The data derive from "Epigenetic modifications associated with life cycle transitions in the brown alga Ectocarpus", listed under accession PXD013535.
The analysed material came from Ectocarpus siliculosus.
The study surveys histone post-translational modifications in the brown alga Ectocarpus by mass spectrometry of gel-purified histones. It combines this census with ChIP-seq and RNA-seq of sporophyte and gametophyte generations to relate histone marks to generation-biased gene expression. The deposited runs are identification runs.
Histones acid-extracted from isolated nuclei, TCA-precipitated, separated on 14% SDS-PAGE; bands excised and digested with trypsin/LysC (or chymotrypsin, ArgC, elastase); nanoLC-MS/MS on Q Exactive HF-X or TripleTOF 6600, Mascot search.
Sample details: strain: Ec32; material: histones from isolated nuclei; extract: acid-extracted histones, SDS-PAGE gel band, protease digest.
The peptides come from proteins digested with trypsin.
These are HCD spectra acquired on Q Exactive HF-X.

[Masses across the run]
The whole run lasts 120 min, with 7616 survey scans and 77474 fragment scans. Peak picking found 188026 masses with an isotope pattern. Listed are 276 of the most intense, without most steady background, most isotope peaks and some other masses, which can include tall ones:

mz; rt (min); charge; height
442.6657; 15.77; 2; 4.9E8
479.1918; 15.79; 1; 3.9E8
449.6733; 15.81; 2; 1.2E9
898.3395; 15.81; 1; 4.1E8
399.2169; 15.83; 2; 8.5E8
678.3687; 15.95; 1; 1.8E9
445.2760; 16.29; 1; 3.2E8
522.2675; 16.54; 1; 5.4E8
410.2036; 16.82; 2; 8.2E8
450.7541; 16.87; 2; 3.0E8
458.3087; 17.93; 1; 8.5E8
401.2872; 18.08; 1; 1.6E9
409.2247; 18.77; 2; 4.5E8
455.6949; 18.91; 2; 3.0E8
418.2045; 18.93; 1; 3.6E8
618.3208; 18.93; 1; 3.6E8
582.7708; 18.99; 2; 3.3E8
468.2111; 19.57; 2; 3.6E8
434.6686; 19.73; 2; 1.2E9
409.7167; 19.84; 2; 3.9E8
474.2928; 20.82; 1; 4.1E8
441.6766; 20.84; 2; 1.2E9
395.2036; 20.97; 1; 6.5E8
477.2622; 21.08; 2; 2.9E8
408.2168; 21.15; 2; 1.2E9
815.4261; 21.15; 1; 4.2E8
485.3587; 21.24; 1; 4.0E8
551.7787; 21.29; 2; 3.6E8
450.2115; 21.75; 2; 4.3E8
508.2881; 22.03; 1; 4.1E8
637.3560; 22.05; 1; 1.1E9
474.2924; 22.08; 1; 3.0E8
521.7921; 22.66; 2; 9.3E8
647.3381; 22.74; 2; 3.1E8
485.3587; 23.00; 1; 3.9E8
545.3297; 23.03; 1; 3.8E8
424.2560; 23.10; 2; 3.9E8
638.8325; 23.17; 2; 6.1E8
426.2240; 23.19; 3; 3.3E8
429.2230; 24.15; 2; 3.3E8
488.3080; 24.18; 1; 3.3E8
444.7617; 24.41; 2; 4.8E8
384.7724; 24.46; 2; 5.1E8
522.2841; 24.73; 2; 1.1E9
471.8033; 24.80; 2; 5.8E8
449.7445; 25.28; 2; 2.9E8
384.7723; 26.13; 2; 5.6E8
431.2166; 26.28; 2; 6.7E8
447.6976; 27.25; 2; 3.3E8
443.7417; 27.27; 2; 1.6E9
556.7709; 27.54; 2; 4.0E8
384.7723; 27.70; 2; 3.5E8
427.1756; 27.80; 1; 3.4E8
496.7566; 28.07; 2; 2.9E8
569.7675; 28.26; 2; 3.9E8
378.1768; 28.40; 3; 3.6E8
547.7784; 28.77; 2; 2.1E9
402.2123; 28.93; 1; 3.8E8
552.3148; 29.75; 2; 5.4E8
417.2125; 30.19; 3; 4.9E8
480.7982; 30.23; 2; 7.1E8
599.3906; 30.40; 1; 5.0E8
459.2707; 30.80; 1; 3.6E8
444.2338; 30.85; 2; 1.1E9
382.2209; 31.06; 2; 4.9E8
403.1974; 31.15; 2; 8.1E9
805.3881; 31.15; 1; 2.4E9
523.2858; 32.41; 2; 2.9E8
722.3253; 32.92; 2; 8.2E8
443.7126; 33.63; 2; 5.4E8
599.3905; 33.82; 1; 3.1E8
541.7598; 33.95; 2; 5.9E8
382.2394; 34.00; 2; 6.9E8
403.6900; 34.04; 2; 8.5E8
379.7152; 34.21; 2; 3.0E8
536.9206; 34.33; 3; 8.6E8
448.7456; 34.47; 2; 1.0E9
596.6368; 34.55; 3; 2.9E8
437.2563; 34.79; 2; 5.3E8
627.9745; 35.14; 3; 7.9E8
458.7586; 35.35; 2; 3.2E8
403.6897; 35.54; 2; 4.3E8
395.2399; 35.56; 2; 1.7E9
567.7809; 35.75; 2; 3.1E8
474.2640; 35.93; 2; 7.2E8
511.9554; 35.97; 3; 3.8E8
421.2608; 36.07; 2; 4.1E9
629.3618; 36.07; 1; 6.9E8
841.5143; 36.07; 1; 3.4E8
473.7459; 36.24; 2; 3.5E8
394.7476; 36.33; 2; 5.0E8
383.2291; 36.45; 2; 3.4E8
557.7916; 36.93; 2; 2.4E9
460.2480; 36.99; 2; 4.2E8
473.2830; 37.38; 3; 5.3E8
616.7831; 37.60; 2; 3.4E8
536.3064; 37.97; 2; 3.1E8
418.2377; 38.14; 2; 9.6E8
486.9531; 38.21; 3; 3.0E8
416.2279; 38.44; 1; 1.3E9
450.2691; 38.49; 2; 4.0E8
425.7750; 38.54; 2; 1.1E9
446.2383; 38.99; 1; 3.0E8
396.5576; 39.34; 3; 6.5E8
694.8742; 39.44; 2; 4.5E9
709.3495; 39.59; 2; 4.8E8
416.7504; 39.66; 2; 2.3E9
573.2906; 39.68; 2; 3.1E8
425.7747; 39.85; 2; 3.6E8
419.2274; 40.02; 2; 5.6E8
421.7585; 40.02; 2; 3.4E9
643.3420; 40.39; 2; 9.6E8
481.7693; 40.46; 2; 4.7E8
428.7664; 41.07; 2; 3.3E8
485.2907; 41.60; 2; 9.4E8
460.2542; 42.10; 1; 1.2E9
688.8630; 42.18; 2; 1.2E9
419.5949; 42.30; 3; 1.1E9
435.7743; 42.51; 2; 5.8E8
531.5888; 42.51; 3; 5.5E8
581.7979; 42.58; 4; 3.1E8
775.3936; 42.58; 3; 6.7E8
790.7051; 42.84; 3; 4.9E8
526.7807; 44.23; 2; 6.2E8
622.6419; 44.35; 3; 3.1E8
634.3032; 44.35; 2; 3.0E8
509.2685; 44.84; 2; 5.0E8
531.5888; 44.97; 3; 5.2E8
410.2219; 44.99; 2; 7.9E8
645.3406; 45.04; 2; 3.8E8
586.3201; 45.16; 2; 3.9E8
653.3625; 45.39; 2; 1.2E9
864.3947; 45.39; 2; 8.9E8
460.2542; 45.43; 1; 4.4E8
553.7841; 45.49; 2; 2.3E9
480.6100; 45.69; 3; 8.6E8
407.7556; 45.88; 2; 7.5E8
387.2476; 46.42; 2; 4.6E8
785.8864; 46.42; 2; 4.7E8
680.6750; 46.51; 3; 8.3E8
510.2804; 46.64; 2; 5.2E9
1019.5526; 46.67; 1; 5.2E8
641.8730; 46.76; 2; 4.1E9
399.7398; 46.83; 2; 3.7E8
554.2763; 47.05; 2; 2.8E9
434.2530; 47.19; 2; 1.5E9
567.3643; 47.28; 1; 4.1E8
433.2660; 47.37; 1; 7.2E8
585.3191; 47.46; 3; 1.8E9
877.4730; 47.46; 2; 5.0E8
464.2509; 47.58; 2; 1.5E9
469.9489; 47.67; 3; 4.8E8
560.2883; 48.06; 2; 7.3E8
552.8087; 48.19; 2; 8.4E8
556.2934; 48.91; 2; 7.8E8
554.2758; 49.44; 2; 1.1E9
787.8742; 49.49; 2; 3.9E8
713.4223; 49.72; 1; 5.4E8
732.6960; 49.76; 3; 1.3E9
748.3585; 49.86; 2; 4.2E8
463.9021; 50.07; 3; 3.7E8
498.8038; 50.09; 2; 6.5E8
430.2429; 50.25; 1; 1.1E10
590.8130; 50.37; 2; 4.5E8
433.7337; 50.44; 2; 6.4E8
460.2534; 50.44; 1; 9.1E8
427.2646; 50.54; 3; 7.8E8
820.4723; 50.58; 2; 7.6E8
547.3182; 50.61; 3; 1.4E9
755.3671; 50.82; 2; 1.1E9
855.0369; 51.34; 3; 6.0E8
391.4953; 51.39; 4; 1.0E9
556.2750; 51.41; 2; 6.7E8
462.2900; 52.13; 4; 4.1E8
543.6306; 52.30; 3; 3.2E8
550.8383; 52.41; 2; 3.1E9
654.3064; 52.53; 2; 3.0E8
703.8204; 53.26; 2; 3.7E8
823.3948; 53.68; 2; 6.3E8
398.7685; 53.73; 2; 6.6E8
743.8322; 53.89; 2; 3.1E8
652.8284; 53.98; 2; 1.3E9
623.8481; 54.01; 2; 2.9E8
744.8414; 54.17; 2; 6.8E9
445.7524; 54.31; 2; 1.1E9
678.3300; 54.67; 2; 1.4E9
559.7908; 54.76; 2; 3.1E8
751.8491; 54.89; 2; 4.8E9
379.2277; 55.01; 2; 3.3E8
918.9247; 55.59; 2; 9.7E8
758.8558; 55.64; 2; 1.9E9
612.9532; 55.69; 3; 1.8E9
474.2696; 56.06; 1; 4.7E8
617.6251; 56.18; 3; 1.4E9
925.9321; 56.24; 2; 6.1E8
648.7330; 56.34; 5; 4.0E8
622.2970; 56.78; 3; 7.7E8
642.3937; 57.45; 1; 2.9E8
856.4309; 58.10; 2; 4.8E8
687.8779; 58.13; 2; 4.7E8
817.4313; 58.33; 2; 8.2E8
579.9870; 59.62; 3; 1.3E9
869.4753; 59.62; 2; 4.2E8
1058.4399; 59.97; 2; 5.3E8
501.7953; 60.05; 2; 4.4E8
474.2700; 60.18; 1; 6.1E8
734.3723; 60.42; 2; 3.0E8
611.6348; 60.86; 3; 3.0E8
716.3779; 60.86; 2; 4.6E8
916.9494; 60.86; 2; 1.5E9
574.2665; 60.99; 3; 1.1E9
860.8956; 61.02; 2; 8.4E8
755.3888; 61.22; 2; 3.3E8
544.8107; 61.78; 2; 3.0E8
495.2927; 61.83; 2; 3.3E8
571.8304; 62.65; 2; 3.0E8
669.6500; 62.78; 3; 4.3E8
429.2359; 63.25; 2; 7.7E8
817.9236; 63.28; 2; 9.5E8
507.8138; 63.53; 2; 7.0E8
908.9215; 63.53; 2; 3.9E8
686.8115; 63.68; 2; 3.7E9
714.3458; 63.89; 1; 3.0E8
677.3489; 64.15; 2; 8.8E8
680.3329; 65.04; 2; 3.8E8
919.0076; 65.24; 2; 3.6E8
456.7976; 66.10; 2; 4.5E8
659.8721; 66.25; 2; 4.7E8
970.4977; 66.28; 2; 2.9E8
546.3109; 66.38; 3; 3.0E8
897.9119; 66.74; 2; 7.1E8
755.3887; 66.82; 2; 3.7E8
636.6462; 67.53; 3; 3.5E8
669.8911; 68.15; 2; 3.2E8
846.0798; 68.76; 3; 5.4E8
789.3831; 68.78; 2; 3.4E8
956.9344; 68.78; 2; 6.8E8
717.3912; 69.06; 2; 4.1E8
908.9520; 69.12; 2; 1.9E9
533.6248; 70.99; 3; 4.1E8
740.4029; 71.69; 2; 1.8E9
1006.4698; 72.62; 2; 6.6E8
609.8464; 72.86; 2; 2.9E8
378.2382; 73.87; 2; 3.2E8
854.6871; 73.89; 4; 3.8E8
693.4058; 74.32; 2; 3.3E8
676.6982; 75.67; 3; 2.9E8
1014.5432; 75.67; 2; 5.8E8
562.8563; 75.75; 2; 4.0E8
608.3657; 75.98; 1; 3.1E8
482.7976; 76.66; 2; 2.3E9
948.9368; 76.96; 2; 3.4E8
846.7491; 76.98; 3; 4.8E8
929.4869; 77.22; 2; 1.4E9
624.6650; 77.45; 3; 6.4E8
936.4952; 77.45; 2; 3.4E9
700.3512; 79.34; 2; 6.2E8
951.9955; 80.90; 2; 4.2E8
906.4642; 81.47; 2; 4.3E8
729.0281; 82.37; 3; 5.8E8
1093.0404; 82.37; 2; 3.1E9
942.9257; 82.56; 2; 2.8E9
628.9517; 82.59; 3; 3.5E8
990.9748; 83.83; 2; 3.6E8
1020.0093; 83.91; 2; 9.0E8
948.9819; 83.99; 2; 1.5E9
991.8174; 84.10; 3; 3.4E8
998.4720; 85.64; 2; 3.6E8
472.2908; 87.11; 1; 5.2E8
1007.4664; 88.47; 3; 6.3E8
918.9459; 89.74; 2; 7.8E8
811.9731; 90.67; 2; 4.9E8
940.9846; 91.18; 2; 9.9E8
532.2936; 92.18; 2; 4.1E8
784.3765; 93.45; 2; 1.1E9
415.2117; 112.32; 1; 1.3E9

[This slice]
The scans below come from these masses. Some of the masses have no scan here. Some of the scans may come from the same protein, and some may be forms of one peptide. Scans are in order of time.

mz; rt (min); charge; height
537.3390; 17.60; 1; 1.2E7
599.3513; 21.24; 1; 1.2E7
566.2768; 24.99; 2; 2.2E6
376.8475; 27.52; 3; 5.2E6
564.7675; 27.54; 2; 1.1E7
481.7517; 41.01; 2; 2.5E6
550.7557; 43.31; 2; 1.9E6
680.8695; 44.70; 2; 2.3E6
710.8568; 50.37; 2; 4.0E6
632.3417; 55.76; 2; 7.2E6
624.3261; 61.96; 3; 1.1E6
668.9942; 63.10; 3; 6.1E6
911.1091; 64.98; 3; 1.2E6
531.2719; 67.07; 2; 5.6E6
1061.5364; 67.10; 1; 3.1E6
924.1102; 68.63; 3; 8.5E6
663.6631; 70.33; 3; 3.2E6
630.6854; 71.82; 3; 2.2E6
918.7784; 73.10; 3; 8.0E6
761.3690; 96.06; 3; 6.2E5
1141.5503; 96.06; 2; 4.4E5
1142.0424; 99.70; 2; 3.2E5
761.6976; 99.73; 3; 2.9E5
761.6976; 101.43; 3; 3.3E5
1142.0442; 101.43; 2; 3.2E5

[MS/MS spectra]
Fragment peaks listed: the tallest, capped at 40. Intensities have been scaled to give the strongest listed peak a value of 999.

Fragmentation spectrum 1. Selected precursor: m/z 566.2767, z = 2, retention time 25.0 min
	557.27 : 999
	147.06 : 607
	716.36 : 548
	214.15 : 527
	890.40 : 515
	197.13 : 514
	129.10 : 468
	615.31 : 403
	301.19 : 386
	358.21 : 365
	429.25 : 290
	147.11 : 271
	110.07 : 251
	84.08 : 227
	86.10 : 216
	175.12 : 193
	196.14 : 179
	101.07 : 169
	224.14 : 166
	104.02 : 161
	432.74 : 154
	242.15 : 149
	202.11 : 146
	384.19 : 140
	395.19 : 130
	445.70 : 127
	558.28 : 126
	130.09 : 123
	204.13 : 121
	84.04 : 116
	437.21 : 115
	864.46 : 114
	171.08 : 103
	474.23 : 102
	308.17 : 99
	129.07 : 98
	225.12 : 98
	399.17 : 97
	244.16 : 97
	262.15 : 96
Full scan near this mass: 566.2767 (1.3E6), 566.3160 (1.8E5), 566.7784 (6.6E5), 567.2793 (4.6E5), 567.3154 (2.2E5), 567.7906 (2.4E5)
Leading candidate: QLC[Propionamide]TGEAGPGK (highly likely)
Source protein: Peptidyl-prolyl cis-trans isomerase (Esi_0079_0074, D7G6P5)
Identified fragments:
| m/z | ion |
|---|---|
| 557.27 | parent-H2O++ |
| 716.36 | y_8 |
| 214.15 | a_2 |
| 890.40 | y_9 |
| 129.10 | y_1-H2O |
| 615.31 | y_7 |
| 301.19 | y_3 |
| 358.21 | y_4 |
| 429.25 | y_5 |
| 147.11 | y_1 |
| 84.08 | imm. K-NH3 |
| 86.10 | imm. L/I |
| 101.07 | a_1 |
| 224.14 | b_2-H2O |
| 242.15 | b_2 |
| 445.70 | y_9++ |
| 558.28 | y_6 |
| 130.09 | y_1-NH3 |
| 204.13 | y_2 |
| 84.04 | imm. E-H2O |
| 129.07 | int(AG) |
| 225.12 | b_2-NH3 |
| 399.17 | b_3-NH3 |

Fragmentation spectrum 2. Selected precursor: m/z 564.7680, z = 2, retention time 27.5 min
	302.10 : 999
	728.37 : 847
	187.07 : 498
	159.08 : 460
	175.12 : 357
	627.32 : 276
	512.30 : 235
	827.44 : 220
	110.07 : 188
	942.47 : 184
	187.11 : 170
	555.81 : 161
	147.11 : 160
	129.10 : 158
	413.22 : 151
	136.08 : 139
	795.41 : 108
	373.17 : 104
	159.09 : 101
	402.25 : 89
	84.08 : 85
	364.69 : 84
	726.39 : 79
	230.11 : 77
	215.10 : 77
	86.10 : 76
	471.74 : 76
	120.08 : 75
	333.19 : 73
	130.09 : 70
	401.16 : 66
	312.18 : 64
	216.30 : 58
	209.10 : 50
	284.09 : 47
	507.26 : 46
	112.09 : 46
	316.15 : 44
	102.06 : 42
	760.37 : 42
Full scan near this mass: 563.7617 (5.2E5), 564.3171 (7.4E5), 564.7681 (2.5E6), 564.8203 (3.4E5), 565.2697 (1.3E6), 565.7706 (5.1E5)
Leading candidate: DADVTDVTHR (almost certain)
Source protein: Peptidyl-prolyl cis-trans isomerase (Esi_0079_0074, D7G6P5)
Identified fragments:
| m/z | ion |
|---|---|
| 302.10 | b_3 |
| 728.37 | y_6 |
| 187.07 | b_2 |
| 159.08 | a_2 |
| 175.12 | y_1 |
| 627.32 | y_5 |
| 512.30 | y_4 |
| 827.44 | y_7 |
| 110.07 | imm. H |
| 942.47 | y_8 |
| 187.11 | int(DV-CO) |
| 413.22 | y_3 |
| 373.17 | a_4 |
| 364.69 | y_6++ |
| 215.10 | int(DV) |
| 471.74 | y_8++ |
| 401.16 | b_4 |
| 312.18 | y_2 |
| 284.09 | b_3-H2O |
| 507.26 | y_9++ |
| 112.09 | imm. R-NH3 |

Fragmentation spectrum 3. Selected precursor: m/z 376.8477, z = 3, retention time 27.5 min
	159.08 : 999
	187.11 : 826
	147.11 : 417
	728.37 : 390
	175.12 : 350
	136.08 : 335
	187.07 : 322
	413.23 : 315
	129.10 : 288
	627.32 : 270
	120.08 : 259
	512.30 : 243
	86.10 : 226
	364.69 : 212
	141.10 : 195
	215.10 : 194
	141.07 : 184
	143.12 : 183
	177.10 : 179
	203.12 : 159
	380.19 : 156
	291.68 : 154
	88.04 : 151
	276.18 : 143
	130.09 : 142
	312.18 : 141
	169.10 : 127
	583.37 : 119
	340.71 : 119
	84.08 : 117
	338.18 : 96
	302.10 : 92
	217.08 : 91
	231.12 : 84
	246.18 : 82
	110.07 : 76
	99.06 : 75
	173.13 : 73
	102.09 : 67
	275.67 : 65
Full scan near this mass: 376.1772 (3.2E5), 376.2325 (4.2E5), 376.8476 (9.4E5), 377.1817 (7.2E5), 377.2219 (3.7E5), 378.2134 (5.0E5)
Same neutral mass as scan 2, at another charge and at about the same time. Shared peaks include that scan's b_3, y_1, y_2, y_3, y_4, y_5, y_6 and y_6++.
Leading candidate: DADVTDVTHR (almost certain)
Source protein: Peptidyl-prolyl cis-trans isomerase (Esi_0079_0074, D7G6P5)
Identified fragments:
| m/z | ion |
|---|---|
| 159.08 | a_2 |
| 187.11 | int(DV-CO) |
| 728.37 | y_6 |
| 175.12 | y_1 |
| 187.07 | b_2 |
| 413.23 | y_3 |
| 627.32 | y_5 |
| 512.30 | y_4 |
| 364.69 | y_6++ |
| 215.10 | int(DV) |
| 88.04 | a_1 |
| 312.18 | y_2 |
| 338.18 | int(VTH) |
| 302.10 | b_3 |
| 217.08 | int(TD) |
| 110.07 | imm. H |

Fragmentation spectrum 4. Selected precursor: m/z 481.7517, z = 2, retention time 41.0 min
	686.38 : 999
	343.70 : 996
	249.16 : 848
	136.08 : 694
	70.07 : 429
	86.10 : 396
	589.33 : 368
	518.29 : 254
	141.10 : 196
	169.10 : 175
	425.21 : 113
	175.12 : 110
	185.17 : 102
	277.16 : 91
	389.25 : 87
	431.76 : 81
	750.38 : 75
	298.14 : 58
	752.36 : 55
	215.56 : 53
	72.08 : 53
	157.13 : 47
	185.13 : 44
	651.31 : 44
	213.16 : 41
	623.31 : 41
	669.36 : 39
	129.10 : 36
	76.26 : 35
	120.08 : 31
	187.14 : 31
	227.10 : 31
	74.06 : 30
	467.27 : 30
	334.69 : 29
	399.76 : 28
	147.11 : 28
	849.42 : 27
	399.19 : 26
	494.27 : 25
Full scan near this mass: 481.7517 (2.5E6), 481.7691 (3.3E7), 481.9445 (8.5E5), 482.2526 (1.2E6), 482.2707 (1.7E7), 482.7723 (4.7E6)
Leading candidate: LPEEFATR (more likely than not)
Source protein: rRNA adenine N(6)-methyltransferase (Esi_0060_0102, D8LQU4), if the peptide is right
Identified fragments:
| m/z | ion |
|---|---|
| 70.07 | imm. P |
| 86.10 | imm. L/I |
| 425.21 | y_7++ |
| 175.12 | y_1 |
| 752.36 | y_6 |
| 623.31 | y_5 |
| 120.08 | imm. F |
| 74.06 | imm. T |
| 849.42 | y_7 |
| 494.27 | y_4 |
Likely interfering peptide: YIPAETLR (2+, m/z 481.77): b_2 277.16, y_3 389.25, y_4 518.29, y_5 589.33, y_6 686.38

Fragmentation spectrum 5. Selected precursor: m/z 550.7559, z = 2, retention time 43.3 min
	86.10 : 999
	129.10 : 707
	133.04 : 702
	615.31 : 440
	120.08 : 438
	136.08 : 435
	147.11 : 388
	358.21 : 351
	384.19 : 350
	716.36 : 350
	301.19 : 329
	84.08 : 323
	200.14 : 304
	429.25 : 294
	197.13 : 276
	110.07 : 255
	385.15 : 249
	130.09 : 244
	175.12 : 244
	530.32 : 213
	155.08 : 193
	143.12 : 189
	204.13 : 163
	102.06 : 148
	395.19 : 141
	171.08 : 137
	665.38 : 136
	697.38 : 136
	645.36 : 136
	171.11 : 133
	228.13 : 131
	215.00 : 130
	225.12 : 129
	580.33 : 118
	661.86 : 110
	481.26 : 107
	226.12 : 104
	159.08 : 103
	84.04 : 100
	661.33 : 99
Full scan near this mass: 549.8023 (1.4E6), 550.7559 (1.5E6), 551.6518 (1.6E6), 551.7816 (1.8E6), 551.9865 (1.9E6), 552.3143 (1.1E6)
Compared with scan 1, this peptide measures about 31.04 Da lighter. Shared peaks include scan 1's y_1, y_2, y_3, y_4, y_5, y_7 and y_8.
Leading candidate: [Gln->pyro-Glu]-QLC[Carbamidomethyl]TGEAGPGK (almost certain)
Source protein: Peptidyl-prolyl cis-trans isomerase (Esi_0079_0074, D7G6P5)
Identified fragments:
| m/z | ion |
|---|---|
| 86.10 | imm. L/I |
| 129.10 | y_1-H2O |
| 133.04 | imm. C(cam) |
| 615.31 | y_7 |
| 147.11 | y_1 |
| 358.21 | y_4 |
| 716.36 | y_8 |
| 301.19 | y_3 |
| 84.08 | imm. K-NH3 |
| 429.25 | y_5 |
| 197.13 | a_2 |
| 385.15 | b_3 |
| 130.09 | y_1-NH3 |
| 155.08 | int(GP) |
| 204.13 | y_2 |
| 102.06 | imm. E |
| 225.12 | b_2 |
| 226.12 | int(AGP) |
| 159.08 | int(TG) |
| 84.04 | a_1 |

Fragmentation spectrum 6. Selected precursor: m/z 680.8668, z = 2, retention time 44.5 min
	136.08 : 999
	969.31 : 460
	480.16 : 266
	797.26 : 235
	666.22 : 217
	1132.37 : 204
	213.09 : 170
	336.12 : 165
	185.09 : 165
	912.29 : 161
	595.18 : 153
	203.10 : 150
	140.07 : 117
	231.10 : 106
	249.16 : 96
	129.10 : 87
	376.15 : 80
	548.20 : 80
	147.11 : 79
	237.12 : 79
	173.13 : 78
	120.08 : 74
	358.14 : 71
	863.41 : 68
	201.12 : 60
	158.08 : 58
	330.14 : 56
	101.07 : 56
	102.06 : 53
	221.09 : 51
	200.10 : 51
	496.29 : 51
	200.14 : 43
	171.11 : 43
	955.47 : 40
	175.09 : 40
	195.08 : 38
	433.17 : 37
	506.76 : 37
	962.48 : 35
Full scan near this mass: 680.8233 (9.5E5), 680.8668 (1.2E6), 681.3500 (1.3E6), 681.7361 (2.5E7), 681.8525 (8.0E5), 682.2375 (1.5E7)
Leading candidate: AVVTM[Oxidation]QLEVAQR (about even)
Source protein: rRNA adenine N(6)-methyltransferase (Esi_0060_0102, D8LQU4), if the peptide is right
Identified fragments:
| m/z | ion |
|---|---|
| 101.07 | imm. Q |
| 102.06 | imm. E |
| 171.11 | b_2 |

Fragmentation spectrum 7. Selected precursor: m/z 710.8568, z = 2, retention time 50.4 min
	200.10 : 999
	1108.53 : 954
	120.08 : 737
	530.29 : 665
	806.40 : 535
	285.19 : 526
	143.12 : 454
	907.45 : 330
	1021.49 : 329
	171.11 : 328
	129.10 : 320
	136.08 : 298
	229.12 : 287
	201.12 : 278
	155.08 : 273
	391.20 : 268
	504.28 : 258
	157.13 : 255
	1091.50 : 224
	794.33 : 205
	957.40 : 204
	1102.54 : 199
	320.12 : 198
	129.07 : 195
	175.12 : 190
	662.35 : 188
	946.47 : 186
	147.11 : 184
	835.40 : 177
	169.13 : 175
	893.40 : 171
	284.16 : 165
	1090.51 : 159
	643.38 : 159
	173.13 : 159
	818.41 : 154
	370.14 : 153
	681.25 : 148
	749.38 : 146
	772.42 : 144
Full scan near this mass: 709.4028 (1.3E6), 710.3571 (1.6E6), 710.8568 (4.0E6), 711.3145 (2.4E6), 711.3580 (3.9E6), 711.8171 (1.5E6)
Leading candidate: AVFGDSAELPQGTK with an M+1 precursor (highly likely)
Source protein: rRNA adenine N(6)-methyltransferase (Esi_0060_0102, D8LQU4)
Identified fragments:
| m/z | ion |
|---|---|
| 120.08 | imm. F |
| 530.29 | y_5 |
| 143.12 | a_2 |
| 171.11 | b_2 |
| 129.10 | y_1-H2O |
| 1102.54 | y_11 |
| 320.12 | int(FGD) |
| 147.11 | y_1 |
| 643.38 | y_6 |
| 772.42 | y_7 |

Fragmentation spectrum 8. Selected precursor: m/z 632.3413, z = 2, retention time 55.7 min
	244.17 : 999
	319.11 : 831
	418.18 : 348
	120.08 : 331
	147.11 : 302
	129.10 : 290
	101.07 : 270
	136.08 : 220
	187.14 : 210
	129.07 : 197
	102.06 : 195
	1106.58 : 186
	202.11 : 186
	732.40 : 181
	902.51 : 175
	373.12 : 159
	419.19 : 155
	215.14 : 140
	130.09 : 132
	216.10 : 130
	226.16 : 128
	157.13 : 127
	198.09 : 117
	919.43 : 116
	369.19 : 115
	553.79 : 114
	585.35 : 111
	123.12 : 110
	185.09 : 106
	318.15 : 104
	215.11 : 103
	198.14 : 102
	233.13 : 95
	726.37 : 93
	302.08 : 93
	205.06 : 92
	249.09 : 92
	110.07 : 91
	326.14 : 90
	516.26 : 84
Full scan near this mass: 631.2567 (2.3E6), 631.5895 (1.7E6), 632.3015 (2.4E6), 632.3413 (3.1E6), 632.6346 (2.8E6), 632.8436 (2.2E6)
Leading candidate: ITM[Oxidation]GLFGNAVPK (almost certain)
Source protein: Peptidyl-prolyl cis-trans isomerase (Esi_0079_0074, D7G6P5)
Identified fragments:
| m/z | ion |
|---|---|
| 244.17 | y_2 |
| 120.08 | imm. F |
| 147.11 | y_1 |
| 129.10 | y_1-H2O |
| 187.14 | a_2 |
| 732.40 | y_7 |
| 902.51 | y_9 |
| 215.14 | b_2 |
| 130.09 | y_1-NH3 |
| 226.16 | y_2-H2O |
| 318.15 | int(M[Oxidation]GL) |

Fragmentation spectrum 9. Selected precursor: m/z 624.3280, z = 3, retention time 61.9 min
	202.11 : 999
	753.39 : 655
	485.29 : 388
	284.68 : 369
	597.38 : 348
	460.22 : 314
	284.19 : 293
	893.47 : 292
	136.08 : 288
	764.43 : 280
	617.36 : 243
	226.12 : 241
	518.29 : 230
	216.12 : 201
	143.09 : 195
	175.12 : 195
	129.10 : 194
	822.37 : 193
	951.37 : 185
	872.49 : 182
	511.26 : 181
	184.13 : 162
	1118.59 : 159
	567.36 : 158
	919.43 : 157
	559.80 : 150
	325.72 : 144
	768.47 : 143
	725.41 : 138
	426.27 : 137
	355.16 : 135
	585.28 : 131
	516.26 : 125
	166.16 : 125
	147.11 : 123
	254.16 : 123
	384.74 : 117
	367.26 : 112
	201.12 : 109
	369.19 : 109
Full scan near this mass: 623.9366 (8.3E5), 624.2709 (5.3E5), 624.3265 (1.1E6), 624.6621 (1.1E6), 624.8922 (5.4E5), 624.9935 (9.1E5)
Leading candidate: RPEQLEPQEFVELTR (almost certain)
Source protein: rRNA adenine N(6)-methyltransferase (Esi_0060_0102, D8LQU4)
Identified fragments:
| m/z | ion |
|---|---|
| 753.39 | b_6 |
| 893.47 | y_7 |
| 764.43 | y_6 |
| 617.36 | y_5 |
| 518.29 | y_4 |
| 175.12 | y_1 |
| 1118.59 | y_9 |
| 559.80 | y_9++ |
| 355.16 | int(PEQ) |
| 254.16 | b_2 |

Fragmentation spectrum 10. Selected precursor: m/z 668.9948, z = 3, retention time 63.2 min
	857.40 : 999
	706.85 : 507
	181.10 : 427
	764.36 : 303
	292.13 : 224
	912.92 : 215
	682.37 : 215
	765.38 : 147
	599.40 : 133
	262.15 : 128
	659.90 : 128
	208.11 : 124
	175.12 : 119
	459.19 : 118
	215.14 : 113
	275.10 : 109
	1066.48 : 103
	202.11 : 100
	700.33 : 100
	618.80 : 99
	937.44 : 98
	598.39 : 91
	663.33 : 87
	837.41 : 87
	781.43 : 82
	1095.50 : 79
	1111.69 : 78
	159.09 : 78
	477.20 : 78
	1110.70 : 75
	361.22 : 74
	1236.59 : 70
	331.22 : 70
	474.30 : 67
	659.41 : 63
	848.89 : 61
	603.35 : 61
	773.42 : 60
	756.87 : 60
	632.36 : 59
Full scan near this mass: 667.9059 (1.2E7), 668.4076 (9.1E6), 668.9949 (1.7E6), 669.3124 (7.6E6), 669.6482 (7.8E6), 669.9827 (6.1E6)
Leading candidate: HVIFGQVEEESM[Oxidation]ELVSR (almost certain)
Source protein: Peptidyl-prolyl cis-trans isomerase (Esi_0079_0074, D7G6P5)
Identified fragments:
| m/z | ion |
|---|---|
| 682.37 | b_6 |
| 262.15 | y_2 |
| 175.12 | y_1 |
| 837.41 | y_7 |
| 781.43 | b_7 |
| 1095.50 | y_9 |
| 361.22 | y_3 |
| 474.30 | y_4 |
| 603.35 | y_5 |

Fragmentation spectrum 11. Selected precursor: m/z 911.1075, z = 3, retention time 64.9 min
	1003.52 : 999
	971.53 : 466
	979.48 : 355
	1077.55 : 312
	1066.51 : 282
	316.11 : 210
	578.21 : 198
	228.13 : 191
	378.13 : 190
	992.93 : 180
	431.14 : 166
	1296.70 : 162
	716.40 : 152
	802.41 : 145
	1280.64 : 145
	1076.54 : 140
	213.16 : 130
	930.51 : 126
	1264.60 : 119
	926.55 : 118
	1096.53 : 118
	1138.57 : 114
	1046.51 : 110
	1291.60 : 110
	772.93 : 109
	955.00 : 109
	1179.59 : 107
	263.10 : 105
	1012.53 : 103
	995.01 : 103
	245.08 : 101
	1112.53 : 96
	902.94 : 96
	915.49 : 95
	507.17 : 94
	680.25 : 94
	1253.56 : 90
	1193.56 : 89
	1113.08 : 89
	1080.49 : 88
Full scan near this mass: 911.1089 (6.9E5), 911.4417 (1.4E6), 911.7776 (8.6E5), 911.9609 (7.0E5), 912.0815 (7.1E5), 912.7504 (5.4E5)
Leading candidate: FDDEAFPPELIHDKPGVLSM[Oxidation]ANSGK with an M+1 precursor (more likely than not); alternatively FDDEAFPPELIHDKP[Oxidation]GVLSMANSGK with an M+1 precursor (less likely)
Source protein: Peptidyl-prolyl cis-trans isomerase (Esi_0079_0074, D7G6P5)
Identified fragments for the leading candidate:
| m/z | ion |
|---|---|
| 1003.52 | y_19++ |
| 971.53 | y_19-CH4SO++ |
| 979.48 | y_10 |
| 316.11 | int(DEA) |
| 578.21 | b_5 |
| 378.13 | b_3 |
| 431.14 | int(DDEA) |
| 1076.54 | y_11 |
| 955.00 | y_18++ |
| 263.10 | b_2 |
| 995.01 | y_19-NH3++ |
| 915.49 | y_10-CH4SO |
| 507.17 | b_4 |

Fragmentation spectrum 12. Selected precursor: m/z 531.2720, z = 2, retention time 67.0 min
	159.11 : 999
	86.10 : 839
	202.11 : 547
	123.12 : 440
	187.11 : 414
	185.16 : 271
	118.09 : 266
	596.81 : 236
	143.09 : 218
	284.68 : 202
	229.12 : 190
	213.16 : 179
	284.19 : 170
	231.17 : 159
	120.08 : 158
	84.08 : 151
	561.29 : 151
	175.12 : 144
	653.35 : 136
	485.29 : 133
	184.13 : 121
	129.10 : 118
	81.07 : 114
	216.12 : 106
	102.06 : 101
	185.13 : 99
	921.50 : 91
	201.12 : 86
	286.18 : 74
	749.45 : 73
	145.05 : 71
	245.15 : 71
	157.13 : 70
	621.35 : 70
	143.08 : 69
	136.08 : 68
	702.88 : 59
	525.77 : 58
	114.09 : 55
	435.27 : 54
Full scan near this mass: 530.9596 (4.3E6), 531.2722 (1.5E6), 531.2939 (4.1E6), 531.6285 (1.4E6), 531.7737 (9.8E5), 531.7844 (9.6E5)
Leading candidate: VEITDSGELV (highly likely)
Source protein: Peptidyl-prolyl cis-trans isomerase (Esi_0079_0074, D7G6P5)
Identified fragments:
| m/z | ion |
|---|---|
| 86.10 | imm. L/I |
| 118.09 | y_1 |
| 229.12 | b_2 |
| 213.16 | y_2-H2O |
| 231.17 | y_2 |
| 102.06 | imm. E |
| 201.12 | a_2 |
Likely interfering peptide: SVVLAAEGDKWFLR (3+, m/z 530.96): y_1 175.12, b_2 187.11, b_3 286.18, y_3 435.27, y_4 621.35, y_5 749.45, y_7 921.50

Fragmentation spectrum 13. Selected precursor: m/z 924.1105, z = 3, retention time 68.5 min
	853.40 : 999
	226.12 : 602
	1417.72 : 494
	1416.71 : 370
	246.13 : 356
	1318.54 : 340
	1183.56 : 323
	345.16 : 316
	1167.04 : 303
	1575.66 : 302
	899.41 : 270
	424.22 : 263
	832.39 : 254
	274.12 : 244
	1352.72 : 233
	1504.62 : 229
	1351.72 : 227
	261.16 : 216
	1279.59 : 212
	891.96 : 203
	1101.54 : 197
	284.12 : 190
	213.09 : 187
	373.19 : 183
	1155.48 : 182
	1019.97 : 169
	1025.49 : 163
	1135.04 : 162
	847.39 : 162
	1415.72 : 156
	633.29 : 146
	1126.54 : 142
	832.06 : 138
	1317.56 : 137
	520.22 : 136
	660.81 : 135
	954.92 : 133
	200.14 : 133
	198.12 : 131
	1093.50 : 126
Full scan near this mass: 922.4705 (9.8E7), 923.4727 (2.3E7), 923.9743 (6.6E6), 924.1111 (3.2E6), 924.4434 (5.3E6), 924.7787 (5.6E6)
Leading candidate: VIPQFM[Oxidation]LQGGDFTHGTGTGGESIYGGK (highly likely)
Source protein: Peptidyl-prolyl cis-trans isomerase (Esi_0079_0074, D7G6P5)
Identified fragments:
| m/z | ion |
|---|---|
| 853.40 | y_25+++ |
| 1183.56 | y_13 |
| 1167.04 | y_23++ |
| 899.41 | y_19++ |
| 424.22 | y_4 |
| 261.16 | y_3 |
| 1279.59 | y_25++ |
| 373.19 | int(PQF) |
| 1019.97 | y_21++ |
| 1025.49 | y_11 |
| 1135.04 | y_23-CH4SO++ |
| 1126.54 | y_12 |
| 520.22 | int(PQFM[Oxidation]) |
| 660.81 | y_14++ |
| 954.92 | y_20-NH3++ |
| 1093.50 | y_22++ |

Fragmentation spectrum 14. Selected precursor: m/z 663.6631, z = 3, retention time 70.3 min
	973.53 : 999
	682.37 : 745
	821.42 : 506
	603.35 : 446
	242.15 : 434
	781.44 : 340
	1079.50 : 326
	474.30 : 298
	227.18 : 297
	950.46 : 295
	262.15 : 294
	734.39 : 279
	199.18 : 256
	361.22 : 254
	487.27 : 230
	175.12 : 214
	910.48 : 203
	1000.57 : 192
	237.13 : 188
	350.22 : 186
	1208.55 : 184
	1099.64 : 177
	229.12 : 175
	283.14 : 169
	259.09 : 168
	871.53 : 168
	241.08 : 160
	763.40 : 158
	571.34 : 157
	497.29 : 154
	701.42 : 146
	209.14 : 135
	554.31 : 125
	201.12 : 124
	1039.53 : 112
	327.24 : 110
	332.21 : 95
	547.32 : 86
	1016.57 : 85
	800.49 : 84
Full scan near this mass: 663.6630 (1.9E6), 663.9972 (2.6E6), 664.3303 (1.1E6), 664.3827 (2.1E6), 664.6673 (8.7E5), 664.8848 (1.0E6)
Compared with scan 10, the neutral mass is about 16.00 Da lighter. Shared peaks include scan 10's b_6, b_7, y_1, y_2, y_3, y_4 and y_5. Moved by the same mass: that scan's y_7 to 821.42, y_9 to 1079.50.
Leading candidate: HVIFGQVEEESMELVSR (almost certain)
Source protein: Peptidyl-prolyl cis-trans isomerase (Esi_0079_0074, D7G6P5)
Identified fragments:
| m/z | ion |
|---|---|
| 682.37 | b_6 |
| 821.42 | y_7 |
| 603.35 | y_5 |
| 781.44 | b_7 |
| 1079.50 | y_9 |
| 474.30 | y_4 |
| 950.46 | y_8 |
| 262.15 | y_2 |
| 734.39 | y_6 |
| 361.22 | y_3 |
| 175.12 | y_1 |
| 910.48 | b_8 |
| 237.13 | b_2 |
| 350.22 | b_3 |
| 1208.55 | y_10 |
| 229.12 | int(VE) |
| 259.09 | int(EE) |
| 241.08 | int(EE-H2O) |
| 497.29 | b_4 |
| 209.14 | a_2 |
| 554.31 | b_5 |
| 201.12 | int(VE-CO) |
| 1039.53 | b_9 |
| 332.21 | b_3-H2O |
Likely interfering peptide: AGLLPLTDGTTLR (2+, m/z 664.38): b_3 242.15, y_5 547.32, y_7 763.40, y_9 973.53

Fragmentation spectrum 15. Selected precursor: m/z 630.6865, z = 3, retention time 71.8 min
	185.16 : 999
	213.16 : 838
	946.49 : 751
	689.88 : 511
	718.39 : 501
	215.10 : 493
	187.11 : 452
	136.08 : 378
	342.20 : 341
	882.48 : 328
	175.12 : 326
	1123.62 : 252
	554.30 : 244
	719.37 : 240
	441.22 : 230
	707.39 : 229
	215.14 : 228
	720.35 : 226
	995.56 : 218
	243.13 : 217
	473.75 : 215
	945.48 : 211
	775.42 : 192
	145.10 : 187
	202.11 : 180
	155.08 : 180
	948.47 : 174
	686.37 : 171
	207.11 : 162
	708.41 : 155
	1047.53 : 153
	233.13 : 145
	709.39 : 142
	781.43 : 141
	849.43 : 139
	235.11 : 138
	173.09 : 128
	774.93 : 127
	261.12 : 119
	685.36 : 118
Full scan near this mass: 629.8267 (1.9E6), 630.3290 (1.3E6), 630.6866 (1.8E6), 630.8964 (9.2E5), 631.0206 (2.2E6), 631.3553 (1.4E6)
Leading candidate: VLELGPGTGALTQVLHER (almost certain)
Source protein: rRNA adenine N(6)-methyltransferase (Esi_0060_0102, D8LQU4)
Identified fragments:
| m/z | ion |
|---|---|
| 185.16 | a_2 |
| 213.16 | b_2 |
| 689.88 | y_13++ |
| 718.39 | y_14++ |
| 342.20 | b_3 |
| 882.48 | y_7 |
| 175.12 | y_1 |
| 1123.62 | y_10 |
| 554.30 | y_4 |
| 441.22 | y_3 |
| 215.14 | int(LT) |
| 995.56 | y_8 |
| 243.13 | int(LE) |
| 155.08 | int(GP) |
| 709.39 | y_14-H2O++ |
| 781.43 | y_6 |
| 774.93 | y_15++ |

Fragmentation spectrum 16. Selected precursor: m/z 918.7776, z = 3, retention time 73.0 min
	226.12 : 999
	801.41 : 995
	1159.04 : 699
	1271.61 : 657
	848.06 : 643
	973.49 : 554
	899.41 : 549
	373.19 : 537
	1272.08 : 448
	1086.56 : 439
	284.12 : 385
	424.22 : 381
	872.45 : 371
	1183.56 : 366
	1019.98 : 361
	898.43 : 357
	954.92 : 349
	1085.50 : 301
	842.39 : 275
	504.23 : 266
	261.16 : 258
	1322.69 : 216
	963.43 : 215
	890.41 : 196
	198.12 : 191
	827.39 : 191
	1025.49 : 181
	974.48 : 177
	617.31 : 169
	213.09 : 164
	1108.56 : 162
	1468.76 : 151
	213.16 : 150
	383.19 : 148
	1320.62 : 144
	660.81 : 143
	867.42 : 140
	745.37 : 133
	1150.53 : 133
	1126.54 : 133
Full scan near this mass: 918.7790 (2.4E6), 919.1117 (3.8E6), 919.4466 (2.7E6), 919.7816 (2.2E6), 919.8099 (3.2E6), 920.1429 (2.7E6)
Against scan 13, the neutral mass is about 16.00 Da lighter. Shared peaks include scan 13's y_3, y_4, y_11, y_12, y_13, y_14++, y_19++ and y_21++. Moved by the same mass, divided by the ion's charge: scan 13's y_22++ to 1085.50, y_23++ to 1159.04, y_25+++ to 848.06.
Leading candidate: VIPQFMLQGGDFTHGTGTGGESIYGGK (almost certain)
Source protein: Peptidyl-prolyl cis-trans isomerase (Esi_0079_0074, D7G6P5)
Identified fragments:
| m/z | ion |
|---|---|
| 226.12 | int(PQ) |
| 1159.04 | y_23++ |
| 848.06 | y_25+++ |
| 899.41 | y_19++ |
| 373.19 | int(PQF) |
| 424.22 | y_4 |
| 1183.56 | y_13 |
| 1019.98 | y_21++ |
| 954.92 | y_20-NH3++ |
| 1085.50 | y_22++ |
| 842.39 | y_17++ |
| 504.23 | int(PQFM) |
| 261.16 | y_3 |
| 963.43 | y_20++ |
| 198.12 | int(PQ-CO) |
| 1025.49 | y_11 |
| 617.31 | int(PQFML) |
| 213.16 | b_2 |
| 1320.62 | y_14 |
| 660.81 | y_14++ |
| 867.42 | y_9 |
| 745.37 | int(PQFMLQ) |
| 1150.53 | y_23-NH3++ |
| 1126.54 | y_12 |

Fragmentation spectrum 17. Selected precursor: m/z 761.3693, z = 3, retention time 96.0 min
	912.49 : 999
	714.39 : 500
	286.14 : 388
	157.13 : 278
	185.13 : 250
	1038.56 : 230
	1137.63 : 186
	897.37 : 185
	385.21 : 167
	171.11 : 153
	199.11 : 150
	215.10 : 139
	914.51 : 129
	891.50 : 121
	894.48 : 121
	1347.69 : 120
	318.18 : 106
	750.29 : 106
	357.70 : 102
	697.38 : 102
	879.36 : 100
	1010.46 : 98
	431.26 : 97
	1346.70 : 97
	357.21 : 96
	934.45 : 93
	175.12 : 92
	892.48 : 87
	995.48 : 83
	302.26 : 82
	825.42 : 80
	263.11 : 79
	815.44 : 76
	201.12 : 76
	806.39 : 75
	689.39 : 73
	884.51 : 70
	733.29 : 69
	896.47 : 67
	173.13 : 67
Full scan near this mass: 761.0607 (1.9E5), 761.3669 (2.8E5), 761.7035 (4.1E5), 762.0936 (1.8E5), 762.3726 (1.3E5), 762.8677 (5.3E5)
Leading candidate: DTNGSQFFIC[Carbamidomethyl]TVPTPWLNGK (highly likely)
Source protein: Peptidyl-prolyl cis-trans isomerase (Esi_0079_0074, D7G6P5)
Identified fragments:
| m/z | ion |
|---|---|
| 912.49 | y_8 |
| 714.39 | y_6 |
| 897.37 | b_8 |
| 171.11 | int(PT-CO) |
| 199.11 | int(PT) |
| 894.48 | y_8-H2O |
| 318.18 | y_3 |
| 750.29 | b_7 |
| 357.70 | y_6++ |
| 879.36 | b_8-H2O |
| 1010.46 | b_9 |
| 431.26 | y_4 |
| 815.44 | y_7 |
| 201.12 | int(TV) |
| 733.29 | b_7-NH3 |
| 173.13 | int(TV-CO) |

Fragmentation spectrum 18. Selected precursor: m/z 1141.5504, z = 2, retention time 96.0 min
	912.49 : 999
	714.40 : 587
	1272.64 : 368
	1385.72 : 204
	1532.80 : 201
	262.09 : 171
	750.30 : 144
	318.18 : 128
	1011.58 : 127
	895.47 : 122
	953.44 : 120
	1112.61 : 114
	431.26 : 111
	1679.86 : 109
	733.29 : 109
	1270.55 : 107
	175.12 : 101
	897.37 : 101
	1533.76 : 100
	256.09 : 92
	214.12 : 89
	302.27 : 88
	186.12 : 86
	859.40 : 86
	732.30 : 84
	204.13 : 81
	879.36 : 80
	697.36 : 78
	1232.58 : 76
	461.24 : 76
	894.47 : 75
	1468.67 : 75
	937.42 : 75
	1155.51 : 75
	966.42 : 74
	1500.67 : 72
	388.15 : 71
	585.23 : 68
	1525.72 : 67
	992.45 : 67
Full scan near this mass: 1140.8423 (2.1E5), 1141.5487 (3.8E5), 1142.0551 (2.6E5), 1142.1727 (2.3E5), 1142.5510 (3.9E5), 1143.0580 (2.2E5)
The same neutral mass as scan 17, at another charge and at about the same time. Shared peaks include that scan's b_7, b_8, y_3, y_4, y_6 and y_8.
Leading candidate: DTNGSQFFIC[Carbamidomethyl]TVPTPWLNGK (almost certain)
Source protein: Peptidyl-prolyl cis-trans isomerase (Esi_0079_0074, D7G6P5)
Identified fragments:
| m/z | ion |
|---|---|
| 912.49 | y_8 |
| 714.40 | y_6 |
| 1272.64 | y_11 |
| 1385.72 | y_12 |
| 1532.80 | y_13 |
| 262.09 | int(C[Carbamidomethyl]T) |
| 750.30 | b_7 |
| 318.18 | y_3 |
| 895.47 | y_8-NH3 |
| 1112.61 | y_10 |
| 431.26 | y_4 |
| 1679.86 | y_14 |
| 733.29 | b_7-NH3 |
| 897.37 | b_8 |
| 186.12 | y_2-H2O |
| 732.30 | b_7-H2O |
| 204.13 | y_2 |
| 879.36 | b_8-H2O |
| 697.36 | y_6-NH3 |
| 894.47 | y_8-H2O |
| 388.15 | b_4 |
| 585.23 | b_6-H2O |
| 992.45 | b_9-H2O |

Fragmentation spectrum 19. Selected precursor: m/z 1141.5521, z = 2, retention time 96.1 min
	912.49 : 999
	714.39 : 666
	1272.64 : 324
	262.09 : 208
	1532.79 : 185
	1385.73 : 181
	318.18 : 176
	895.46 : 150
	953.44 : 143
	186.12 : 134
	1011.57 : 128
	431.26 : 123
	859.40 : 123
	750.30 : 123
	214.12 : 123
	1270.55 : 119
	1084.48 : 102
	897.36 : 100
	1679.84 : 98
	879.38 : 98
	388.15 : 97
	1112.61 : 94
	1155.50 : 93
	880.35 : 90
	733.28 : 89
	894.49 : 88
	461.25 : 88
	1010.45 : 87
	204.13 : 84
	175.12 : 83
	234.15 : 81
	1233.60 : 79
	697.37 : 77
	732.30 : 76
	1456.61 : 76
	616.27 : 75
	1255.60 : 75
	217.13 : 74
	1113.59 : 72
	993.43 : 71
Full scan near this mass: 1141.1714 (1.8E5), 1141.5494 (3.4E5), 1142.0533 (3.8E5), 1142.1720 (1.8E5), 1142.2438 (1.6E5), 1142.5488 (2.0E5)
Same precursor as scan 18 and at about the same time. Recurring here: scan 18's y_4, y_6, y_8, y_10, y_11, y_12, y_13 and y_14.
Leading candidate: DTNGSQFFIC[Carbamidomethyl]TVPTPWLNGK (almost certain)
Source protein: Peptidyl-prolyl cis-trans isomerase (Esi_0079_0074, D7G6P5)
Identified fragments:
| m/z | ion |
|---|---|
| 912.49 | y_8 |
| 714.39 | y_6 |
| 1272.64 | y_11 |
| 262.09 | int(C[Carbamidomethyl]T) |
| 1532.79 | y_13 |
| 1385.73 | y_12 |
| 318.18 | y_3 |
| 895.46 | y_8-NH3 |
| 186.12 | y_2-H2O |
| 1011.57 | y_9 |
| 431.26 | y_4 |
| 750.30 | b_7 |
| 897.36 | b_8 |
| 1679.84 | y_14 |
| 879.38 | b_8-H2O |
| 388.15 | b_4 |
| 1112.61 | y_10 |
| 880.35 | b_8-NH3 |
| 733.28 | b_7-NH3 |
| 894.49 | y_8-H2O |
| 1010.45 | b_9 |
| 204.13 | y_2 |
| 697.37 | y_6-NH3 |
| 732.30 | b_7-H2O |
| 1255.60 | y_11-NH3 |
| 993.43 | b_9-NH3 |

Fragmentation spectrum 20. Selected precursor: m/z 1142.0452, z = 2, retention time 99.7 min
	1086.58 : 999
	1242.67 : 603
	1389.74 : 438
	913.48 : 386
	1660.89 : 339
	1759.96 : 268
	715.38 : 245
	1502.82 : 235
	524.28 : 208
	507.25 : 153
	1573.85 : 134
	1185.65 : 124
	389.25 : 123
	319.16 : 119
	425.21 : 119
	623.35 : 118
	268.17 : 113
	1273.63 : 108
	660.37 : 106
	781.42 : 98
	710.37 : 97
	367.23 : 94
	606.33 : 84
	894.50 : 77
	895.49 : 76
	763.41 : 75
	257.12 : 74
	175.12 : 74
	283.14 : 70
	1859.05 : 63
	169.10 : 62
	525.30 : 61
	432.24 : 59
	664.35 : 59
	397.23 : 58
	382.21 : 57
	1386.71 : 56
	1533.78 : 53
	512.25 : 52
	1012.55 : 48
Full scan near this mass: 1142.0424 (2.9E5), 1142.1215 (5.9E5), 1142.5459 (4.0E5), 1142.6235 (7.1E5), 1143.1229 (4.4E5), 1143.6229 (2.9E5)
Relative to scan 19, the neutral mass is about 0.99 Da heavier. Moved by the same mass: that scan's y_3 to 319.16, y_4 to 432.24, y_6 to 715.38, y_8 to 913.48, y_9 to 1012.55.
Leading candidate: DTNGSQFFIC[Carbamidomethyl]TVPTPWLN[Deamidated]GK (more likely than not)
Source protein: Peptidyl-prolyl cis-trans isomerase (Esi_0079_0074, D7G6P5), if the peptide is right
Identified fragments:
| m/z | ion |
|---|---|
| 913.48 | y_8 |
| 715.38 | y_6 |
| 319.16 | y_3 |
| 1273.63 | y_11 |
| 432.24 | y_4 |
| 1386.71 | y_12 |
| 1533.78 | y_13 |
| 1012.55 | y_9 |

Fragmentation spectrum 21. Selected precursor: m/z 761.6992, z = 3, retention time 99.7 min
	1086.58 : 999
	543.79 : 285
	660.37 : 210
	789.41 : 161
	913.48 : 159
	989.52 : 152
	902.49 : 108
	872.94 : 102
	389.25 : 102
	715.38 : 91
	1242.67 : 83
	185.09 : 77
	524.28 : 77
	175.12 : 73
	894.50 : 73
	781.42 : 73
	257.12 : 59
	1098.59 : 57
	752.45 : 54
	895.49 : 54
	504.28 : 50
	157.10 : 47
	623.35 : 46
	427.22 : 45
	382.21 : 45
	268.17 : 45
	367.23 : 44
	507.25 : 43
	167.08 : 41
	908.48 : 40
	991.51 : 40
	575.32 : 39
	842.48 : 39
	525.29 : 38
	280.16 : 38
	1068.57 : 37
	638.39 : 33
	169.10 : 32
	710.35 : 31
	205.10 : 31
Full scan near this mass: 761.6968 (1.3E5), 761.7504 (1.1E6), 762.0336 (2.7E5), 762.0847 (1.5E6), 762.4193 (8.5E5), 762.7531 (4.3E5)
Leading candidate: no confident match

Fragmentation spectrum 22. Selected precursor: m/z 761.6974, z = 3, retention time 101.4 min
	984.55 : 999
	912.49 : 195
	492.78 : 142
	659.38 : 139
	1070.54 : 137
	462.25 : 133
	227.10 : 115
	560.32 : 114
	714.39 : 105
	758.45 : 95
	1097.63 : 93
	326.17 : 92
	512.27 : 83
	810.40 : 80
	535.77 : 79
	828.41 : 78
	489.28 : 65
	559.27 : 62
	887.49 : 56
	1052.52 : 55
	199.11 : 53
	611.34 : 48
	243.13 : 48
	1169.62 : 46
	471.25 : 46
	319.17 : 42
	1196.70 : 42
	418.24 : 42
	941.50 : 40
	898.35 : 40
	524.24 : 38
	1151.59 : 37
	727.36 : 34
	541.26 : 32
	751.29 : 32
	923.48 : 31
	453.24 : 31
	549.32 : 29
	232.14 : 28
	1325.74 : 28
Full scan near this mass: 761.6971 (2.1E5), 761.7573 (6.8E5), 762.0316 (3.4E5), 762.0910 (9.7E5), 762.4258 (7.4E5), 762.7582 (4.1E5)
Leading candidate: DTN[Deamidated]GSQFFIC[Carbamidomethyl]TVPTPWLNGK (about even); alternatively DTNGSQ[Deamidated]FFIC[Carbamidomethyl]TVPTPWLNGK (less likely)
Source protein: Peptidyl-prolyl cis-trans isomerase (Esi_0079_0074, D7G6P5), if the peptide is right
Identified fragments for the leading candidate:
| m/z | ion |
|---|---|
| 912.49 | y_8 |
| 714.39 | y_6 |
| 898.35 | b_8 |
| 751.29 | b_7 |

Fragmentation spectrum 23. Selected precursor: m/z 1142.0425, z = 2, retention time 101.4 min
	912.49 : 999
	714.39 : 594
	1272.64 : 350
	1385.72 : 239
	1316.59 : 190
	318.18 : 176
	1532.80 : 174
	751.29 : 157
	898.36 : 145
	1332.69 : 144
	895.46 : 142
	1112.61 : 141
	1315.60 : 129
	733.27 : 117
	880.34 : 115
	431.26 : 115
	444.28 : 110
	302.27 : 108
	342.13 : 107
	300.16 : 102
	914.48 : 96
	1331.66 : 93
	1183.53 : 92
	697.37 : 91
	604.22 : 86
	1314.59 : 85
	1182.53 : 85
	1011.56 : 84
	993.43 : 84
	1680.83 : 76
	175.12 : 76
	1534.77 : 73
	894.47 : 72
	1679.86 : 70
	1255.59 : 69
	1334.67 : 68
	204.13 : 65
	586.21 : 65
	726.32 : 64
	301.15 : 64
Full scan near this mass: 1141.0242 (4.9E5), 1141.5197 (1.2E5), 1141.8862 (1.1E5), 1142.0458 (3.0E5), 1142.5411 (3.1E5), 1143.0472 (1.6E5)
Compared with scan 19, the neutral mass is about 0.98 Da heavier. Shared peaks include that scan's y_6, y_8, y_9, y_10, y_11, y_12, y_13 and y_14. Shifted by that mass: that scan's b_7 to 751.29, b_8 to 898.36.
Leading candidate: DTN[Deamidated]GSQFFIC[Carbamidomethyl]TVPTPWLNGK (highly likely); alternatively DTNGSQ[Deamidated]FFIC[Carbamidomethyl]TVPTPWLNGK (less likely)
Source protein: Peptidyl-prolyl cis-trans isomerase (Esi_0079_0074, D7G6P5)
Identified fragments for the leading candidate:
| m/z | ion |
|---|---|
| 912.49 | y_8 |
| 714.39 | y_6 |
| 1272.64 | y_11 |
| 1385.72 | y_12 |
| 318.18 | y_3 |
| 1532.80 | y_13 |
| 751.29 | b_7 |
| 898.36 | b_8 |
| 895.46 | y_8-NH3 |
| 1112.61 | y_10 |
| 733.27 | b_7-H2O |
| 880.34 | b_8-H2O |
| 431.26 | y_4 |
| 697.37 | y_6-NH3 |
| 604.22 | b_6 |
| 1011.56 | y_9 |
| 993.43 | b_9-H2O |
| 1679.86 | y_14 |
| 204.13 | y_2 |
| 586.21 | b_6-H2O |
| 301.15 | y_3-NH3 |

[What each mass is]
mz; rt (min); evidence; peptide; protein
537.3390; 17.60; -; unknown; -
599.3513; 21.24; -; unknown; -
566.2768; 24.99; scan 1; QLC[Propionamide]TGEAGPGK; Peptidyl-prolyl cis-trans isomerase (D7G6P5)
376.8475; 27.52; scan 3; DADVTDVTHR; Peptidyl-prolyl cis-trans isomerase (D7G6P5)
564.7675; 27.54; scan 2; DADVTDVTHR; Peptidyl-prolyl cis-trans isomerase (D7G6P5)
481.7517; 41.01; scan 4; LPEEFATR (uncertain); rRNA adenine N(6)-methyltransferase (D8LQU4), if the peptide is right
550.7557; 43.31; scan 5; [Gln->pyro-Glu]-QLC[Carbamidomethyl]TGEAGPGK; Peptidyl-prolyl cis-trans isomerase (D7G6P5)
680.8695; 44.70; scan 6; AVVTM[Oxidation]QLEVAQR (uncertain); rRNA adenine N(6)-methyltransferase (D8LQU4), if the peptide is right
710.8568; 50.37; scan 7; AVFGDSAELPQGTK with an M+1 precursor; rRNA adenine N(6)-methyltransferase (D8LQU4)
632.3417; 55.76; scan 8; ITM[Oxidation]GLFGNAVPK; Peptidyl-prolyl cis-trans isomerase (D7G6P5)
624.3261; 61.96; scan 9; RPEQLEPQEFVELTR; rRNA adenine N(6)-methyltransferase (D8LQU4)
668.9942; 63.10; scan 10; HVIFGQVEEESM[Oxidation]ELVSR; Peptidyl-prolyl cis-trans isomerase (D7G6P5)
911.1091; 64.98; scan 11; FDDEAFPPELIHDKPGVLSM[Oxidation]ANSGK with an M+1 precursor (site uncertain); Peptidyl-prolyl cis-trans isomerase (D7G6P5)
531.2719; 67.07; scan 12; VEITDSGELV; Peptidyl-prolyl cis-trans isomerase (D7G6P5)
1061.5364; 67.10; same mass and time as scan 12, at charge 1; VEITDSGELV; Peptidyl-prolyl cis-trans isomerase (D7G6P5)
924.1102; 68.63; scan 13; VIPQFM[Oxidation]LQGGDFTHGTGTGGESIYGGK; Peptidyl-prolyl cis-trans isomerase (D7G6P5)
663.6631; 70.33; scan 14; HVIFGQVEEESMELVSR; Peptidyl-prolyl cis-trans isomerase (D7G6P5)
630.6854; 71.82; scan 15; VLELGPGTGALTQVLHER; rRNA adenine N(6)-methyltransferase (D8LQU4)
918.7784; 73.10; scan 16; VIPQFMLQGGDFTHGTGTGGESIYGGK; Peptidyl-prolyl cis-trans isomerase (D7G6P5)
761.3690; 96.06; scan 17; DTNGSQFFIC[Carbamidomethyl]TVPTPWLNGK; Peptidyl-prolyl cis-trans isomerase (D7G6P5)
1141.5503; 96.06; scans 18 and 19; DTNGSQFFIC[Carbamidomethyl]TVPTPWLNGK; Peptidyl-prolyl cis-trans isomerase (D7G6P5)
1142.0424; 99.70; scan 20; DTNGSQFFIC[Carbamidomethyl]TVPTPWLN[Deamidated]GK (uncertain); Peptidyl-prolyl cis-trans isomerase (D7G6P5), if the peptide is right
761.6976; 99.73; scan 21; unknown; -
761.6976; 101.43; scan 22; DTN[Deamidated]GSQFFIC[Carbamidomethyl]TVPTPWLNGK (only a guess); Peptidyl-prolyl cis-trans isomerase (D7G6P5), if the peptide is right
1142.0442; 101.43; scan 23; DTN[Deamidated]GSQFFIC[Carbamidomethyl]TVPTPWLNGK (site uncertain); Peptidyl-prolyl cis-trans isomerase (D7G6P5)

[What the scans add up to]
- Scans 1, 2, 3, 5, 8, 10, 11, 12, 13, 14, 16, 17, 18, 19 and 23: 8 peptides of Peptidyl-prolyl cis-trans isomerase (Esi_0079_0074, D7G6P5). These scans cover residues 21-30, 45-56, 63-73, 89-177 and 192-201 of its 201 residues. Scans 20 and 22 may belong here too.
- Scans 7, 9 and 15: 3 peptides of rRNA adenine N(6)-methyltransferase (Esi_0060_0102, D8LQU4). These scans cover residues 168-185 and 369-397 of its 433 residues. Scans 4 and 6 may belong here too.